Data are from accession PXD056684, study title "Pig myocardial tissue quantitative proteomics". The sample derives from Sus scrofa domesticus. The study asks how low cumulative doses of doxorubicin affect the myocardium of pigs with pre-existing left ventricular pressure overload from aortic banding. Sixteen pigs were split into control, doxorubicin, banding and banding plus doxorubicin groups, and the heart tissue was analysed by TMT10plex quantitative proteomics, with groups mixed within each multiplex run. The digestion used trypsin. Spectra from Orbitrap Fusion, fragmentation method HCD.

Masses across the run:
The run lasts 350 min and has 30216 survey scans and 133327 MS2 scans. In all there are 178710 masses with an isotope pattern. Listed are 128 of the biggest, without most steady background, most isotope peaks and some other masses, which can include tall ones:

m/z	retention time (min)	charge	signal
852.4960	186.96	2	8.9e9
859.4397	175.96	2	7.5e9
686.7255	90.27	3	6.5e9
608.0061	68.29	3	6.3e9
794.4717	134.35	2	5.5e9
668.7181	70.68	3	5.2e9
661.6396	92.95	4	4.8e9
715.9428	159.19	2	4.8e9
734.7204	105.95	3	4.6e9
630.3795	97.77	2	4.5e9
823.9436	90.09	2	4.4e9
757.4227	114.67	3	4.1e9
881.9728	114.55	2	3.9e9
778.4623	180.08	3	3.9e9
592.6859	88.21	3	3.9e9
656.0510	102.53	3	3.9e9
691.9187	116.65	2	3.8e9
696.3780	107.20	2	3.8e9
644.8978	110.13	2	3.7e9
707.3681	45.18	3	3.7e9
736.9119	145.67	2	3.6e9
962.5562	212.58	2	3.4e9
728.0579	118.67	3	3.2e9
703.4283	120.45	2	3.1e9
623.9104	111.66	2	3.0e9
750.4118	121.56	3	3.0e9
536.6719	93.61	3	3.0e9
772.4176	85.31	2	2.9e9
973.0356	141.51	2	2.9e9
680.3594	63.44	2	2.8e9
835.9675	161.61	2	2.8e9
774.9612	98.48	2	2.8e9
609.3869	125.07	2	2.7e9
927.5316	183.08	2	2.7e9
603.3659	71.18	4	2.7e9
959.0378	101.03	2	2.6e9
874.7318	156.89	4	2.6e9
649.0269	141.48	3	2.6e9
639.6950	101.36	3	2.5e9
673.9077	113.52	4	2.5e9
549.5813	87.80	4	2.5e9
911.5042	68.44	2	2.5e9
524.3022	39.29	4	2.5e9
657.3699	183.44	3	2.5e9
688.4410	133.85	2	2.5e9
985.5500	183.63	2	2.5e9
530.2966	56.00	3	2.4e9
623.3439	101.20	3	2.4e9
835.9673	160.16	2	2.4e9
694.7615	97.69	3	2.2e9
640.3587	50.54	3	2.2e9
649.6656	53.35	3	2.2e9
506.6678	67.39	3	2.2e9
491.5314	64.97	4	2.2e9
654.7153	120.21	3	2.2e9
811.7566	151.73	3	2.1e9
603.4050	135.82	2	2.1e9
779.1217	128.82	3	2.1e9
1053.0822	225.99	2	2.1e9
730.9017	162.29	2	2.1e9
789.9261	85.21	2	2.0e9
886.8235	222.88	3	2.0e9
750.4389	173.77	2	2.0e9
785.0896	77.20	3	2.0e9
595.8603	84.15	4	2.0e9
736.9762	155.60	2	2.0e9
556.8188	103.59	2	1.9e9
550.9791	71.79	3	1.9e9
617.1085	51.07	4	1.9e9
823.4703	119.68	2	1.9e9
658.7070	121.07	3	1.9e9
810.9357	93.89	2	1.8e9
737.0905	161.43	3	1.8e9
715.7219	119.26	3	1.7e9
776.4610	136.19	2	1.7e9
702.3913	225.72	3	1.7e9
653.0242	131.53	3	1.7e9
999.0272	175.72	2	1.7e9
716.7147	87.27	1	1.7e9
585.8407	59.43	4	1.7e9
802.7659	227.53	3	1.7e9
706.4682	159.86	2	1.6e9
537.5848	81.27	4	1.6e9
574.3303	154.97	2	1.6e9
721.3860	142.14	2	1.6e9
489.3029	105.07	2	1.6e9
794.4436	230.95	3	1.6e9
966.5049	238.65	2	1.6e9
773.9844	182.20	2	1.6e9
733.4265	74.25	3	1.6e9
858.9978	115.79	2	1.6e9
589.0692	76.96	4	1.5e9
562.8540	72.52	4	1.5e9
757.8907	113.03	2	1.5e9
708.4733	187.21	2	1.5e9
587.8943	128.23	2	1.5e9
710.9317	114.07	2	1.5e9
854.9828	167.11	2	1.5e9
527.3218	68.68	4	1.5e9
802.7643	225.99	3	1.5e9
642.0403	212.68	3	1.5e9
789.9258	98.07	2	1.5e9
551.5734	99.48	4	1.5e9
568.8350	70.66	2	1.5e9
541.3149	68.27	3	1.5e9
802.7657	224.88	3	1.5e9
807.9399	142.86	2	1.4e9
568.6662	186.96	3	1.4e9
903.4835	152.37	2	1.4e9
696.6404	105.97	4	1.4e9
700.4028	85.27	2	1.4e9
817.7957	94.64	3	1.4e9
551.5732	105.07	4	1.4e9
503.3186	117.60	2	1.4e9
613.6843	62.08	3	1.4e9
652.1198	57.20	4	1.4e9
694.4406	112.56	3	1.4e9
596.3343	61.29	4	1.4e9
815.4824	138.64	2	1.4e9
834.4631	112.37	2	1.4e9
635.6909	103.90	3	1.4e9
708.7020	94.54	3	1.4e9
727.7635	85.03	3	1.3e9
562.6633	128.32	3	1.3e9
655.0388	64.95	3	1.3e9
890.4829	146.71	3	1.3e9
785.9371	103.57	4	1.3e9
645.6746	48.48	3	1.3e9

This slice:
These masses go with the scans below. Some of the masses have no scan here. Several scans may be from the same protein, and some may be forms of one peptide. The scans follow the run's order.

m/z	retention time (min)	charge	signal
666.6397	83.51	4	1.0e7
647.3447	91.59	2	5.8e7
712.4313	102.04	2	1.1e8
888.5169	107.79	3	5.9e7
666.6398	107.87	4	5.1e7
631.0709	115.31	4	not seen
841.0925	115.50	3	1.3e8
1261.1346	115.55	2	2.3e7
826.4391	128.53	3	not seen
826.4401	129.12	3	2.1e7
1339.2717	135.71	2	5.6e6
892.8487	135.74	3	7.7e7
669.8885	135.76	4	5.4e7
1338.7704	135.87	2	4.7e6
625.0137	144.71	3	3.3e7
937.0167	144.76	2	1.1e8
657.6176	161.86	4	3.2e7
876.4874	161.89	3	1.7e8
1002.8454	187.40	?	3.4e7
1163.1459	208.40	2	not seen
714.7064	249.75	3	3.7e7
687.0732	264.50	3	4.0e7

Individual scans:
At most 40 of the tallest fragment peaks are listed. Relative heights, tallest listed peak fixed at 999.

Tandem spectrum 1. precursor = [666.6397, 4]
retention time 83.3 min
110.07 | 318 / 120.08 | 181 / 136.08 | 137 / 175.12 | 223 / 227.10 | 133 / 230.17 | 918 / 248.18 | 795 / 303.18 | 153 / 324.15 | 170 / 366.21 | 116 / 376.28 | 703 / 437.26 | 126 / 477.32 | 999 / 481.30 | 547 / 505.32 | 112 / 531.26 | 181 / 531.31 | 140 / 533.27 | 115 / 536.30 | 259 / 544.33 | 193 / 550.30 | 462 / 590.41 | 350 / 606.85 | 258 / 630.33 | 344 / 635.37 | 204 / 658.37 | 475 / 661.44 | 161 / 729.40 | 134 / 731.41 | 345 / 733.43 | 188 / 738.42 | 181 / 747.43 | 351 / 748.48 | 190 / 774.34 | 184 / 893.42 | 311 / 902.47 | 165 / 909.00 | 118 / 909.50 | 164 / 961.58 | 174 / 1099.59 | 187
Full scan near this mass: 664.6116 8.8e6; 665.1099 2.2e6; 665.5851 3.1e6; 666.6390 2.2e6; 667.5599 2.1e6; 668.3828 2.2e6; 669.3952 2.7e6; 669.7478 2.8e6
Shortlist: {"[TMT6plex]-NPYK[TMT6plex]PPGPPSPPEVSAITK[TMT6plex]": "high"}
From: Titin (A0A8D1CN76)
Labelled peaks:
y2: 477.32
tag ion: 230.17
y1: 376.28
b4^2+: 481.30
b10^2+: 747.43
y3: 590.41
y5: 748.48
b10-H2O^2+: 738.42
b4: 961.58
internal PPE: 324.15
b13^2+ M+1: 909.50
y4: 661.44
imm Y: 136.08
b13^2+: 909.00
internal PPGPPS: 533.27

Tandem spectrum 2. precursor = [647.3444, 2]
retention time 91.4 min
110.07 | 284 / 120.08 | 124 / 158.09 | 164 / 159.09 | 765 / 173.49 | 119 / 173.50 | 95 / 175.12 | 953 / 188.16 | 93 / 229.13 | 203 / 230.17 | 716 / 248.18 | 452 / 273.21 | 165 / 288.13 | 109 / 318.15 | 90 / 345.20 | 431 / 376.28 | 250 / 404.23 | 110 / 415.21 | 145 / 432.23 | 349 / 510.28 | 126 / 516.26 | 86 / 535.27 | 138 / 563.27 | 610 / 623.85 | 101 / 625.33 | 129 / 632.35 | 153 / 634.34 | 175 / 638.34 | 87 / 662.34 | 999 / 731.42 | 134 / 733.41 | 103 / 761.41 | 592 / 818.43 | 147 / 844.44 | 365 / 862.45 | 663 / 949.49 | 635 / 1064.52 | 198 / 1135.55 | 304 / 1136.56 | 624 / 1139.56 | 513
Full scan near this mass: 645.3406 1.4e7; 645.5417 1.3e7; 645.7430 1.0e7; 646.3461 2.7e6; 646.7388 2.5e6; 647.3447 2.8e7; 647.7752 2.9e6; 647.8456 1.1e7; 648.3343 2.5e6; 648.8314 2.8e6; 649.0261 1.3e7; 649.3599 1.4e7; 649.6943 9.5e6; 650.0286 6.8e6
Shortlist: {"[TMT6plex]-DSMVVTWAR": "high"}
From: Titin (A0A8D1CN76)
Labelled peaks:
b4: 662.34
y1: 175.12
imm W: 159.09
tag ion: 230.17
b6: 862.45
y8: 949.49
b3: 563.27
b5: 761.41
b1: 345.20
b6-H2O: 844.44
b2: 432.23
y2-NH3: 229.13
a4: 634.34
y1-NH3: 158.09
y5: 632.35
y3-NH3: 415.21
a3: 535.27
y6: 731.42
a2: 404.23
internal TW: 288.13
a5: 733.41
internal SMV: 318.15
prec-H2O^2+: 638.34
y4-NH3: 516.26

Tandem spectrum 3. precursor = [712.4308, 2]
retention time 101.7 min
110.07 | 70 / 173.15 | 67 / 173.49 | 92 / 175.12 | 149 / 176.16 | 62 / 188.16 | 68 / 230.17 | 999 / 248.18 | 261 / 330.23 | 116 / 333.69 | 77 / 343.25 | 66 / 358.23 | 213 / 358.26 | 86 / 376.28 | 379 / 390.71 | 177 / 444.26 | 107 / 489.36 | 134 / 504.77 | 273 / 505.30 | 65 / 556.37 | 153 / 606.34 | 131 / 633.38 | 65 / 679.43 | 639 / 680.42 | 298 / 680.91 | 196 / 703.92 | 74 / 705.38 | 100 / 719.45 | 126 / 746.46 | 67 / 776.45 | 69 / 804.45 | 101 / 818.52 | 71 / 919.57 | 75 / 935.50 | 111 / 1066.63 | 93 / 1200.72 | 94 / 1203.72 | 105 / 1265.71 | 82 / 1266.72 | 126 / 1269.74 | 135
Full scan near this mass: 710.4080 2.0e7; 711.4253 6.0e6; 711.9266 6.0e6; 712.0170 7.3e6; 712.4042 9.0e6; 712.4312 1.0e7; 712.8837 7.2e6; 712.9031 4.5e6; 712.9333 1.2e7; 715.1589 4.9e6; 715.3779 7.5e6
Shortlist: {"[TMT6plex]-QFTVTELK[TMT6plex]": "high"}
From: Titin (A0A8D1CN76)
Labelled peaks:
tag ion: 230.17
y1: 376.28
b1: 358.23
y2: 489.36
b3: 606.34
y4: 719.45
a1: 330.23
b6: 935.50
y7: 1066.63
y1-H2O: 358.26
y6: 919.57
prec-NH3^2+: 703.92
y5: 818.52
b2: 505.30

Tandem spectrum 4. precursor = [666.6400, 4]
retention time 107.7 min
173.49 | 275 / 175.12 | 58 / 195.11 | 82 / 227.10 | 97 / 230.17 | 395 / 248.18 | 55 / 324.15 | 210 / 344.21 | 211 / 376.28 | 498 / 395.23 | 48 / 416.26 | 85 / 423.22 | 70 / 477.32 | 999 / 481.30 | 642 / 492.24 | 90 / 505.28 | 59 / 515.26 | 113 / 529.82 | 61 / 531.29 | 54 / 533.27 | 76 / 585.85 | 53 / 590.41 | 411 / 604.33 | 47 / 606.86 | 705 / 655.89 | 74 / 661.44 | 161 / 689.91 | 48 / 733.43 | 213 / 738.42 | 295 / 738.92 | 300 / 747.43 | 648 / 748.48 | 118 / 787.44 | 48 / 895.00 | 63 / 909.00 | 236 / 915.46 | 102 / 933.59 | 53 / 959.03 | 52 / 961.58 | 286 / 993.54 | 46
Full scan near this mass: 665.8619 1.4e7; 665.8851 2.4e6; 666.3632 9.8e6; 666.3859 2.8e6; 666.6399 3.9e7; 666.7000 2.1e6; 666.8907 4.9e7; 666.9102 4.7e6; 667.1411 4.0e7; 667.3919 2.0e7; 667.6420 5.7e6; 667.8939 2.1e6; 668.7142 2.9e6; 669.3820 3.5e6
The same precursor as scan 1, but 24 min later. Shared peaks include scan 1's b4^2+, b10^2+, b13^2+, y1, y2, y3, y4 and y5.
Shortlist: {"[TMT6plex]-NPYK[TMT6plex]PPGPPSPPEVSAITK[TMT6plex]": "high"}
From: Titin (A0A8D1CN76)
Labelled peaks:
y2: 477.32
b7^2+: 606.86
b10^2+: 747.43
b4^2+: 481.30
y1: 376.28
y3: 590.41
tag ion: 230.17
b10-H2O^2+ M+1: 738.92
b10-H2O^2+: 738.42
b4: 961.58
b13^2+: 909.00
b1: 344.21
internal PPE: 324.15
y4: 661.44
y5: 748.48
internal PE: 227.10
internal PP: 195.11
internal PPGPPS: 533.27
internal PPEV: 423.22
b5^2+: 529.82
a4: 933.59
y9^2+: 585.85
b11-NH3^2+: 787.44
b3: 604.33
b15-NH3^2+: 993.54

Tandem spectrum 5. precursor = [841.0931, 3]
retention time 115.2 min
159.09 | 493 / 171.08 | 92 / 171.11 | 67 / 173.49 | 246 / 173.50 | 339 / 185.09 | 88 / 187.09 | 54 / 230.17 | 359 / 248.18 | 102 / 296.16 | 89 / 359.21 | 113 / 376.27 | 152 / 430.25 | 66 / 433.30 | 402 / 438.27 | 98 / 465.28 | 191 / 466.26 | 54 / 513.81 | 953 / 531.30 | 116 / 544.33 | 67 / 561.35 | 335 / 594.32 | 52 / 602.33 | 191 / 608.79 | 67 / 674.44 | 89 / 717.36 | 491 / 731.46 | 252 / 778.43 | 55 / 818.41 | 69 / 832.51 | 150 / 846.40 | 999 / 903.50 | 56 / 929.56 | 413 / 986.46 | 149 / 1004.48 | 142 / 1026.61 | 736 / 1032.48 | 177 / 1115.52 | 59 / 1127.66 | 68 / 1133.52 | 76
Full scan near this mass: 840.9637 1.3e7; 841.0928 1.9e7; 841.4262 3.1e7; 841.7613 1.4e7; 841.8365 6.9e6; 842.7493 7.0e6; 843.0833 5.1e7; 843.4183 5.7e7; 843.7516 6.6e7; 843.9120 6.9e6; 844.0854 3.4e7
Shortlist: {"[TMT6plex]-EATADEWTTC[Carbamidomethyl]TPPTGLQGK[TMT6plex]": "high"}
From: Titin (A0A8D1CN76)
Labelled peaks:
b6: 846.40
y8^2+: 513.81
y8: 1026.61
imm W: 159.09
b5: 717.36
y7: 929.56
y2: 433.30
tag ion: 230.17
y3: 561.35
y5: 731.46
b4: 602.33
y7^2+: 465.28
b7: 1032.48
y1: 376.27
y6: 832.51
a7: 1004.48
b3: 531.30
b1: 359.21
y4: 674.44
internal TPP: 296.16
b8: 1133.52
a6: 818.41
y9: 1127.66
y3-NH3: 544.33
internal GL: 171.11
b2: 430.25
b8-H2O: 1115.52
internal PPTGL: 466.26
internal PPTGLQ: 594.32

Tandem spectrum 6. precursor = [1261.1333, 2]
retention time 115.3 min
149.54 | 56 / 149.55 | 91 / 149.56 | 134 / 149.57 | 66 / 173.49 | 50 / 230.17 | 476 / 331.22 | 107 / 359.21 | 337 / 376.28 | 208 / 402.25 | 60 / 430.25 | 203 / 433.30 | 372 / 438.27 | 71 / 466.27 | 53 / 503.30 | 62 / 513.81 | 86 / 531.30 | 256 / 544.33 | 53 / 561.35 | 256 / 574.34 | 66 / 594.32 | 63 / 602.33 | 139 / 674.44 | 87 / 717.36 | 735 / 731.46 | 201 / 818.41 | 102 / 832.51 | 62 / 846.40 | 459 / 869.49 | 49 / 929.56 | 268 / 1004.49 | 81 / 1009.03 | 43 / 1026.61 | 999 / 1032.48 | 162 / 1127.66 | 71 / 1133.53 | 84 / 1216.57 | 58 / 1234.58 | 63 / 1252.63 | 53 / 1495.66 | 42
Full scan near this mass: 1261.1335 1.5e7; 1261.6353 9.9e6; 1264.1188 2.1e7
The same neutral mass as scan 5, at another charge and at about the same time. Shared peaks include that scan's y2, y3, y4, y5, y6, y7, y8 and y9.
Shortlist: {"[TMT6plex]-EATADEWTTC[Carbamidomethyl]TPPTGLQGK[TMT6plex]": "high"}
From: Titin (A0A8D1CN76)
Labelled peaks:
y8: 1026.61
b5: 717.36
tag ion: 230.17
b6: 846.40
y2: 433.30
b1: 359.21
y7: 929.56
y3: 561.35
b3: 531.30
y1: 376.28
b2: 430.25
y5: 731.46
b7: 1032.48
b4: 602.33
a1: 331.22
a6: 818.41
y4: 674.44
b8: 1133.53
a7: 1004.49
y9: 1127.66
a4: 574.34
b9: 1234.58
internal PPTGLQ: 594.32
a3: 503.30
y6: 832.51
a2: 402.25
b9-H2O: 1216.57
y3-NH3: 544.33
internal PPTGL: 466.27
prec-NH3^2+: 1252.63
b11: 1495.66

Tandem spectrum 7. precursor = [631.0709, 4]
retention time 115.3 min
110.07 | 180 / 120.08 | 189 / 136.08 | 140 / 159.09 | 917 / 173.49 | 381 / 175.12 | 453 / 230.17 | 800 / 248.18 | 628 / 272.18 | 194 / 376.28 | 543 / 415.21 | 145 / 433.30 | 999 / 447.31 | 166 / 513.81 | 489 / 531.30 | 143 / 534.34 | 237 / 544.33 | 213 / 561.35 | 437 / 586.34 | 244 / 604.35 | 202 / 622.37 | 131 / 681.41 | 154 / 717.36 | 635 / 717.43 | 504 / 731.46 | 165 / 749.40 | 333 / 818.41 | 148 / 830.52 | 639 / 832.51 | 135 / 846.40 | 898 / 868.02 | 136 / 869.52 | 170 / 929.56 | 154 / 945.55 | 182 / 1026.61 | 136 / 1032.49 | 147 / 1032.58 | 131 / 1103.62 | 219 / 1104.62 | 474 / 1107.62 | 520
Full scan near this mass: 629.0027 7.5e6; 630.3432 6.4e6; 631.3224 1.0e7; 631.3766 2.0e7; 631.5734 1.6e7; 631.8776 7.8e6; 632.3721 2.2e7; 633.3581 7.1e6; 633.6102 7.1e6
The same neutral mass as scan 6, at another charge and at about the same time. Shared peaks include scan 6's b7, y1, y2, y3, y5, y6, y7 and y8.
Shortlist: {"[TMT6plex]-EATADEWTTC[Carbamidomethyl]TPPTGLQGK[TMT6plex]": "high"}
From: Titin (A0A8D1CN76)
Labelled peaks:
y2: 433.30
imm W: 159.09
b6: 846.40
tag ion: 230.17
b5: 717.36
y1: 376.28
y8^2+: 513.81
y3: 561.35
y3-NH3: 544.33
y5: 731.46
y7: 929.56
a6: 818.41
b7: 1032.49
b3: 531.30
y8: 1026.61
y6: 832.51

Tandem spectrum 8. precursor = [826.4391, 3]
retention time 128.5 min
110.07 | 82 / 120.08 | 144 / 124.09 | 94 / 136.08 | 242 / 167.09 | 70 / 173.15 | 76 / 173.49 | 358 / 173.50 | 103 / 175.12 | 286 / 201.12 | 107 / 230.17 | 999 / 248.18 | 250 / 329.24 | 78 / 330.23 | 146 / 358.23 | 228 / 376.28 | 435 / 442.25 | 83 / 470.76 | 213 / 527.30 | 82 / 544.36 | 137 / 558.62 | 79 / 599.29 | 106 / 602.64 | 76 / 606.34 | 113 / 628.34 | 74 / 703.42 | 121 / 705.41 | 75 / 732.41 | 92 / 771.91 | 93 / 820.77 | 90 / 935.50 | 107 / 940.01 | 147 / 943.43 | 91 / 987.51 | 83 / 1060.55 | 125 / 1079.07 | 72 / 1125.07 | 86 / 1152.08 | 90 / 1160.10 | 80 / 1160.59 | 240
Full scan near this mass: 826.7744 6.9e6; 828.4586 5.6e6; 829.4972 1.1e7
Against scan 3, the neutral mass is about 1053.45 Da heavier. Recurring here: that scan's b1, b3 and b6.
Shortlist: {"[TMT6plex]-QFTVTELK[TMT6plex]ENTEYNFR": "high"}
From: Titin (A0A8D1CN76)
Labelled peaks:
tag ion: 230.17
y1: 175.12
imm Y: 136.08
b1: 358.23
b12^2+: 940.01
a1: 330.23
imm F: 120.08
y15^2+: 1060.55
b8^2+: 703.42
b3: 606.34
b6: 935.50
y4: 599.29
y10^2+: 771.91
y7: 943.43
prec-NH3^3+: 820.77
b4: 705.41

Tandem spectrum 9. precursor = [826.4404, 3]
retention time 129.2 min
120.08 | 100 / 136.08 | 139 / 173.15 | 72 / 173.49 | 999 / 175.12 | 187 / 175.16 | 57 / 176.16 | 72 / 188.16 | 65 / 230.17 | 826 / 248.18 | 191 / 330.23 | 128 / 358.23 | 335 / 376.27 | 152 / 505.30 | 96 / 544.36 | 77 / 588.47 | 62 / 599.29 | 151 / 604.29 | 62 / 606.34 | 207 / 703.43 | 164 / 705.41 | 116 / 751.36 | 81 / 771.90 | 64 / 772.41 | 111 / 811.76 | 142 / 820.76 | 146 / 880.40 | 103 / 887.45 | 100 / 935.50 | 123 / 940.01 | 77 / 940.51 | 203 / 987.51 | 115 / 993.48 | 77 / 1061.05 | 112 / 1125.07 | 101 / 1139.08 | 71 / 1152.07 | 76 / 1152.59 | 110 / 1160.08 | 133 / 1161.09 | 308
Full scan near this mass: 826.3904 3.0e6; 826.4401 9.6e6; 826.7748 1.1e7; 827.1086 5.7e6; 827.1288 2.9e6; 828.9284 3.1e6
The same precursor as scan 8. The peaks in common include scan 8's b3, b4, b6, b8^2+, b12^2+, y1, y4 and y10^2+.
Shortlist: {"[TMT6plex]-QFTVTELK[TMT6plex]ENTEYNFR": "high"}
From: Titin (A0A8D1CN76)
Labelled peaks:
tag ion: 230.17
b1: 358.23
b3: 606.34
y1: 175.12
b8^2+: 703.43
y4: 599.29
prec-NH3^3+: 820.76
imm Y: 136.08
a1: 330.23
b6: 935.50
b4: 705.41
y10^2+ M+1: 772.41
imm F: 120.08
b2: 505.30
b12^2+: 940.01
y10^2+: 771.90

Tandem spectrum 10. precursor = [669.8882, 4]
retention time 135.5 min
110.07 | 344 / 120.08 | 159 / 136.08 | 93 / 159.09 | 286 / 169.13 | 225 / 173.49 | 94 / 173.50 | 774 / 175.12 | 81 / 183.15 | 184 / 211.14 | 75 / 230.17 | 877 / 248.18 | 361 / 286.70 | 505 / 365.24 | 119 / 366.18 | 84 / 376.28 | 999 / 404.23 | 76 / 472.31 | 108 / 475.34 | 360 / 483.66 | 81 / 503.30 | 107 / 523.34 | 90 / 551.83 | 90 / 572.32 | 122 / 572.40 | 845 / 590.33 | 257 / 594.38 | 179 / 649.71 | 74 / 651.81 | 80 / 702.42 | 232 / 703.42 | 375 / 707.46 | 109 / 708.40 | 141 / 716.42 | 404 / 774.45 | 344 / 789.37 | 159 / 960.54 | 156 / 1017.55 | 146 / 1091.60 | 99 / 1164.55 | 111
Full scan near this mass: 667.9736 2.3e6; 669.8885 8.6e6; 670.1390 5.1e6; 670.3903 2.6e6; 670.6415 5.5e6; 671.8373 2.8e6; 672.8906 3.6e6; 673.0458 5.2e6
Shortlist: {"[TMT6plex]-SSVSLAWNK[TMT6plex]PIYDGGAPVK[TMT6plex]": "high"}
From: Titin (A0A8D1CN76)
Labelled peaks:
y1: 376.28
tag ion: 230.17
y3: 572.40
y3^2+: 286.70
b9^2+: 716.42
b5: 703.42
y2: 475.34
b6: 774.45
imm W: 159.09
b4: 590.33
internal PI-CO: 183.15
b7: 960.54
b15^2+: 1017.55
b4-H2O: 572.32
internal NK[TMT6plex]: 472.31
b3: 503.30
imm Y: 136.08
b2: 404.23
internal PI: 211.14

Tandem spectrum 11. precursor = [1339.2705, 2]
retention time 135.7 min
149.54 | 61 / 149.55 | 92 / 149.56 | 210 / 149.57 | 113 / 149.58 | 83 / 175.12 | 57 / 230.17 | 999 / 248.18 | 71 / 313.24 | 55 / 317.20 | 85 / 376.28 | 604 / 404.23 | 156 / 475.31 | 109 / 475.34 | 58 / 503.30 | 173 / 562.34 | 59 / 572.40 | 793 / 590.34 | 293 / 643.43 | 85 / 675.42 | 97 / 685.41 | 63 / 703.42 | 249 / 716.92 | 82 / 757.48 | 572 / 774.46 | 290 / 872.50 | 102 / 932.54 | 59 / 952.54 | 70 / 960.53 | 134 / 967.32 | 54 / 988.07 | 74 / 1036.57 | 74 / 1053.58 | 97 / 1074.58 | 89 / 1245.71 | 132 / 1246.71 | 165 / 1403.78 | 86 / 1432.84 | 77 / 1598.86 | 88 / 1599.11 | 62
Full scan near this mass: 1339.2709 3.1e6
Shortlist: {"[TMT6plex]-SSVSLAWNK[TMT6plex]PIYDGGAPVK[TMT6plex] with an M+1 precursor": "high"}
From: Titin (A0A8D1CN76)
Labelled peaks:
tag ion: 230.17
y3: 572.40
y1: 376.28
y6: 757.48
b4: 590.34
b6: 774.46
b5: 703.42
b3: 503.30
y10 M+1: 1246.71
b2: 404.23
b7: 960.53
y10: 1245.71
a3: 475.31
y7: 872.50
a5: 675.42
b8: 1074.58
y4: 643.43
b1: 317.20
b5-H2O: 685.41
a7: 932.54
a4: 562.34
y2: 475.34

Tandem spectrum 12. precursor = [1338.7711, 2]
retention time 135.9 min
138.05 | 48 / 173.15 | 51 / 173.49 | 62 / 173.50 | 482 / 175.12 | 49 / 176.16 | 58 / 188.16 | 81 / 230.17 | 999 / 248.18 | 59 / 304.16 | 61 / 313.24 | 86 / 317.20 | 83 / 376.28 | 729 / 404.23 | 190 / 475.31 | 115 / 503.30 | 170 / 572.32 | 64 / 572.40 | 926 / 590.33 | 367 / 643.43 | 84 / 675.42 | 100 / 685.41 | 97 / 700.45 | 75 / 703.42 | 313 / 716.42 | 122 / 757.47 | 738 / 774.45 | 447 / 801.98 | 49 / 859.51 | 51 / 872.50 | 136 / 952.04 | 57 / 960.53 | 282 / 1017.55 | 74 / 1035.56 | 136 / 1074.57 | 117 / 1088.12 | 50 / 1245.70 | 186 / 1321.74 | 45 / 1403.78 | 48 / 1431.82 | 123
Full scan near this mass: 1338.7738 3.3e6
The same neutral mass as scan 10, at another charge and at about the same time. The peaks in common include that scan's b4, b5, b6, b7, b9^2+, b15^2+, y1 and y3.
Shortlist: {"[TMT6plex]-SSVSLAWNK[TMT6plex]PIYDGGAPVK[TMT6plex]": "high"}
From: Titin (A0A8D1CN76)
Labelled peaks:
tag ion: 230.17
y3: 572.40
y6: 757.47
y1: 376.28
b6: 774.45
b4: 590.33
b5: 703.42
b7: 960.53
b2: 404.23
y10: 1245.70
b3: 503.30
y7: 872.50
y8: 1035.56
b9: 1431.82
b9^2+: 716.42
b8: 1074.57
a3: 475.31
a5: 675.42
b5-H2O: 685.41
y4: 643.43
b1: 317.20
y5: 700.45
b15^2+: 1017.55
b4-H2O: 572.32
y13^2+: 952.04
y11^2+: 801.98

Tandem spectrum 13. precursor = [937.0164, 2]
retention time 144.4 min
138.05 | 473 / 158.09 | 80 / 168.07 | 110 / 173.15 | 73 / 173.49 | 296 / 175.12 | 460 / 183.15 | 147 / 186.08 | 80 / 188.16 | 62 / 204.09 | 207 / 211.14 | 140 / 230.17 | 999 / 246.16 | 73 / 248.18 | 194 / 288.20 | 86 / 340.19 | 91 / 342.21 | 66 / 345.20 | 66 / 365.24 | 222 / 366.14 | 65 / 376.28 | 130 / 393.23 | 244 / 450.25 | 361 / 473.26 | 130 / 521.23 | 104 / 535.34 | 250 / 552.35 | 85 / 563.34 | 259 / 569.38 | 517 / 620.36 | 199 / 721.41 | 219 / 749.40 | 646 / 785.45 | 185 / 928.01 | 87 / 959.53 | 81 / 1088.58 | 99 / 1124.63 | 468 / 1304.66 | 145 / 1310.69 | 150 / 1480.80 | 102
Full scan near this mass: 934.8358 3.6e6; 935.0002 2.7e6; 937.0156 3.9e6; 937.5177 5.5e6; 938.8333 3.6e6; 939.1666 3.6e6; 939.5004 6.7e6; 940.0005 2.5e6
Shortlist: {"[TMT6plex]-YGIGEPLESEPIIAR": "high"}
From: Titin (A0A8D1CN76)
Labelled peaks:
tag ion: 230.17
b5: 749.40
y5: 569.38
y10: 1124.63
y1: 175.12
b2: 450.25
b3: 563.34
a3: 535.34
b1: 393.23
a1: 365.24
a5: 721.41
b4: 620.36
y7: 785.45
y12: 1310.69
internal PL-CO: 183.15
b10: 1304.66
internal PL: 211.14
y14: 1480.80
b8: 1088.58
internal EPL: 340.19
prec-H2O^2+: 928.01
y5-NH3: 552.35
b7: 959.53
y1-NH3: 158.09
y2: 246.16
y3-NH3: 342.21

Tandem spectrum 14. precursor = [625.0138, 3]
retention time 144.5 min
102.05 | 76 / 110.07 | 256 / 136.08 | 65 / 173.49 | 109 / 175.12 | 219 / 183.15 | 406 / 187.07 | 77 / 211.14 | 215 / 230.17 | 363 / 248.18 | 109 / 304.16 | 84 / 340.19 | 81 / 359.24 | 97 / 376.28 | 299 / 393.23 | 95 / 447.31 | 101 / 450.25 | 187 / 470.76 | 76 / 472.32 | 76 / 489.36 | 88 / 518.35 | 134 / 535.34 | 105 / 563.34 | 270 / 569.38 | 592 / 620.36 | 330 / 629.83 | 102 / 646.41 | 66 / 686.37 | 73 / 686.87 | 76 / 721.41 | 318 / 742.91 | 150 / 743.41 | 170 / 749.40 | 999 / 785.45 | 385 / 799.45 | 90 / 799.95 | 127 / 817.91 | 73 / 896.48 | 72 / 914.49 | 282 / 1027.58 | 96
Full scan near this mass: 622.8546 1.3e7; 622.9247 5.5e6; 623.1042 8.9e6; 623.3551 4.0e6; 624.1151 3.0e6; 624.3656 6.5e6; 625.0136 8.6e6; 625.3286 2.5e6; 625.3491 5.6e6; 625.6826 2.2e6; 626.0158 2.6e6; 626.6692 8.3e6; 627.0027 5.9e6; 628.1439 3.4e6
Same neutral mass as scan 13, at another charge and at about the same time. Shared peaks include scan 13's b1, b2, b3, b4, b5, y1, y5 and y7.
Shortlist: {"[TMT6plex]-YGIGEPLESEPIIAR": "high"}
From: Titin (A0A8D1CN76)
Labelled peaks:
b5: 749.40
y5: 569.38
internal PL-CO: 183.15
y7: 785.45
tag ion: 230.17
b4: 620.36
a5: 721.41
y8: 914.49
b3: 563.34
y1: 175.12
internal PL: 211.14
b2: 450.25
a3: 535.34
y3: 359.24
y9: 1027.58
b1: 393.23
internal EPL: 340.19
internal GE: 187.07
y4: 472.32
imm E: 102.05
y8-H2O: 896.48
imm Y: 136.08

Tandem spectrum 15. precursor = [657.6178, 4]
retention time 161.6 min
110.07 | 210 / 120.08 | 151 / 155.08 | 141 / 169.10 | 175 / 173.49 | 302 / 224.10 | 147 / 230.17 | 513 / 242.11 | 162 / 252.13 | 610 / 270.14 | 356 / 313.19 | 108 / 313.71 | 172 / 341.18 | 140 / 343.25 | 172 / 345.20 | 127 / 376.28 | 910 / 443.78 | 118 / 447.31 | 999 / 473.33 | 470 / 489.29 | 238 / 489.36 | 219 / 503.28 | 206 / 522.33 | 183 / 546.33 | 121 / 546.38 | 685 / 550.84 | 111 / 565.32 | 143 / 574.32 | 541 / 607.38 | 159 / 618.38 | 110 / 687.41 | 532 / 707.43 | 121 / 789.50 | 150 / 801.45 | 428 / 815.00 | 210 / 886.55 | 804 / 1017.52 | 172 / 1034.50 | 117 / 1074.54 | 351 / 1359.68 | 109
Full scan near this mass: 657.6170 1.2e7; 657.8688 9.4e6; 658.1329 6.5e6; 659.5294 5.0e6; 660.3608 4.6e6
Shortlist: {"[TMT6plex]-IC[Carbamidomethyl]AINSEGVGEPATIPGSVVAK[TMT6plex]": "high"}
From: Titin (A0A8D1CN76)
Labelled peaks:
y2: 447.31
y1: 376.28
y7: 886.55
y3: 546.38
internal PAT-H2O: 252.13
b3: 574.32
b4: 687.41
tag ion: 230.17
b5: 801.45
internal PAT: 270.14
b8: 1074.54
b2: 503.28
internal PA: 169.10
b7: 1017.52
b1: 343.25
internal PGS: 242.11
y6: 789.50
internal PGS-H2O: 224.10
internal PG: 155.08
internal PGSV: 341.18
a3: 546.33
y7^2+: 443.78
b11: 1359.68

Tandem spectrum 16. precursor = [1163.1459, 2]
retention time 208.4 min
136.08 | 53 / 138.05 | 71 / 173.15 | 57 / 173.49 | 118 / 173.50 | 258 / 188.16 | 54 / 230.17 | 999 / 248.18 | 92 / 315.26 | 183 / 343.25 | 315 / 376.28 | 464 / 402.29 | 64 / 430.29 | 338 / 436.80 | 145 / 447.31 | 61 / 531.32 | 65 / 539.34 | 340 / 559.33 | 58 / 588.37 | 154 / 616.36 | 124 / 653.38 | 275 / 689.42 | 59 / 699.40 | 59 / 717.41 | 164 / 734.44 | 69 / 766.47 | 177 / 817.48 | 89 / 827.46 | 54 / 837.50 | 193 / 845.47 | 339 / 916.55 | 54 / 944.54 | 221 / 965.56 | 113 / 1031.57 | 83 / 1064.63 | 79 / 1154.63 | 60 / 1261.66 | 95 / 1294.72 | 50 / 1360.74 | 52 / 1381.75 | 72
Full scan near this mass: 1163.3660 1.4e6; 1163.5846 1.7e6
Shortlist: {"[TMT6plex]-LSWTQVSTEVQALNYK[TMT6plex]": "high"}
From: Titin (A0A8D1CN76)
Labelled peaks:
tag ion: 230.17
y1: 376.28
y2: 539.34
b5: 845.47
b2: 430.29
b1: 343.25
y3: 653.38
b6: 944.54
y5: 837.50
a1: 315.26
y4: 766.47
b4: 717.41
a3: 588.37
b3: 616.36
y6: 965.56
b9: 1261.66
a5: 817.48
b7: 1031.57
y7: 1064.63
y10: 1381.75
a2: 402.29
prec-NH3^2+: 1154.63
a4: 689.42
b4-H2O: 699.40
a6: 916.55
b5-H2O: 827.46
imm Y: 136.08
b10: 1360.74
y9: 1294.72

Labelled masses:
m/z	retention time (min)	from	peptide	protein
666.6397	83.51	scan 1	[TMT6plex]-NPYK[TMT6plex]PPGPPSPPEVSAITK[TMT6plex]	Titin (A0A8D1CN76)
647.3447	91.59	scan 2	[TMT6plex]-DSMVVTWAR	Titin (A0A8D1CN76)
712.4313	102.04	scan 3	[TMT6plex]-QFTVTELK[TMT6plex]	Titin (A0A8D1CN76)
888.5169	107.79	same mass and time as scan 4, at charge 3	[TMT6plex]-NPYK[TMT6plex]PPGPPSPPEVSAITK[TMT6plex]	Titin (A0A8D1CN76)
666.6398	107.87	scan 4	[TMT6plex]-NPYK[TMT6plex]PPGPPSPPEVSAITK[TMT6plex]	Titin (A0A8D1CN76)
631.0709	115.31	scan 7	[TMT6plex]-EATADEWTTC[Carbamidomethyl]TPPTGLQGK[TMT6plex]	Titin (A0A8D1CN76)
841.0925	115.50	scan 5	[TMT6plex]-EATADEWTTC[Carbamidomethyl]TPPTGLQGK[TMT6plex]	Titin (A0A8D1CN76)
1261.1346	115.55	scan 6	[TMT6plex]-EATADEWTTC[Carbamidomethyl]TPPTGLQGK[TMT6plex]	Titin (A0A8D1CN76)
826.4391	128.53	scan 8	[TMT6plex]-QFTVTELK[TMT6plex]ENTEYNFR	Titin (A0A8D1CN76)
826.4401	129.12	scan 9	[TMT6plex]-QFTVTELK[TMT6plex]ENTEYNFR	Titin (A0A8D1CN76)
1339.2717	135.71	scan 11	[TMT6plex]-SSVSLAWNK[TMT6plex]PIYDGGAPVK[TMT6plex] with an M+1 precursor	Titin (A0A8D1CN76)
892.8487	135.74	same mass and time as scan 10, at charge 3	[TMT6plex]-SSVSLAWNK[TMT6plex]PIYDGGAPVK[TMT6plex]	Titin (A0A8D1CN76)
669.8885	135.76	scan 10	[TMT6plex]-SSVSLAWNK[TMT6plex]PIYDGGAPVK[TMT6plex]	Titin (A0A8D1CN76)
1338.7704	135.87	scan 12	[TMT6plex]-SSVSLAWNK[TMT6plex]PIYDGGAPVK[TMT6plex]	Titin (A0A8D1CN76)
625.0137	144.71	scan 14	[TMT6plex]-YGIGEPLESEPIIAR	Titin (A0A8D1CN76)
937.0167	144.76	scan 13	[TMT6plex]-YGIGEPLESEPIIAR	Titin (A0A8D1CN76)
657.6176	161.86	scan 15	[TMT6plex]-IC[Carbamidomethyl]AINSEGVGEPATIPGSVVAK[TMT6plex]	Titin (A0A8D1CN76)
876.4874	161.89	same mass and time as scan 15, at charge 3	[TMT6plex]-IC[Carbamidomethyl]AINSEGVGEPATIPGSVVAK[TMT6plex]	Titin (A0A8D1CN76)
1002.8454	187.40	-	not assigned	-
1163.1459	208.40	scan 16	[TMT6plex]-LSWTQVSTEVQALNYK[TMT6plex]	Titin (A0A8D1CN76)
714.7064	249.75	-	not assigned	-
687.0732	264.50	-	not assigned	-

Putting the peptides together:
- Scans 1, 2, 3, 4, 5, 6, 7, 8, 9, 10, 11, 12, 13, 14, 15 and 16: 9 peptides of Titin (A0A8D1CN76). These scans cover residues 18444-18459, 18479-18521, 18614-18632 and 18640-18696 of its 27023 residues.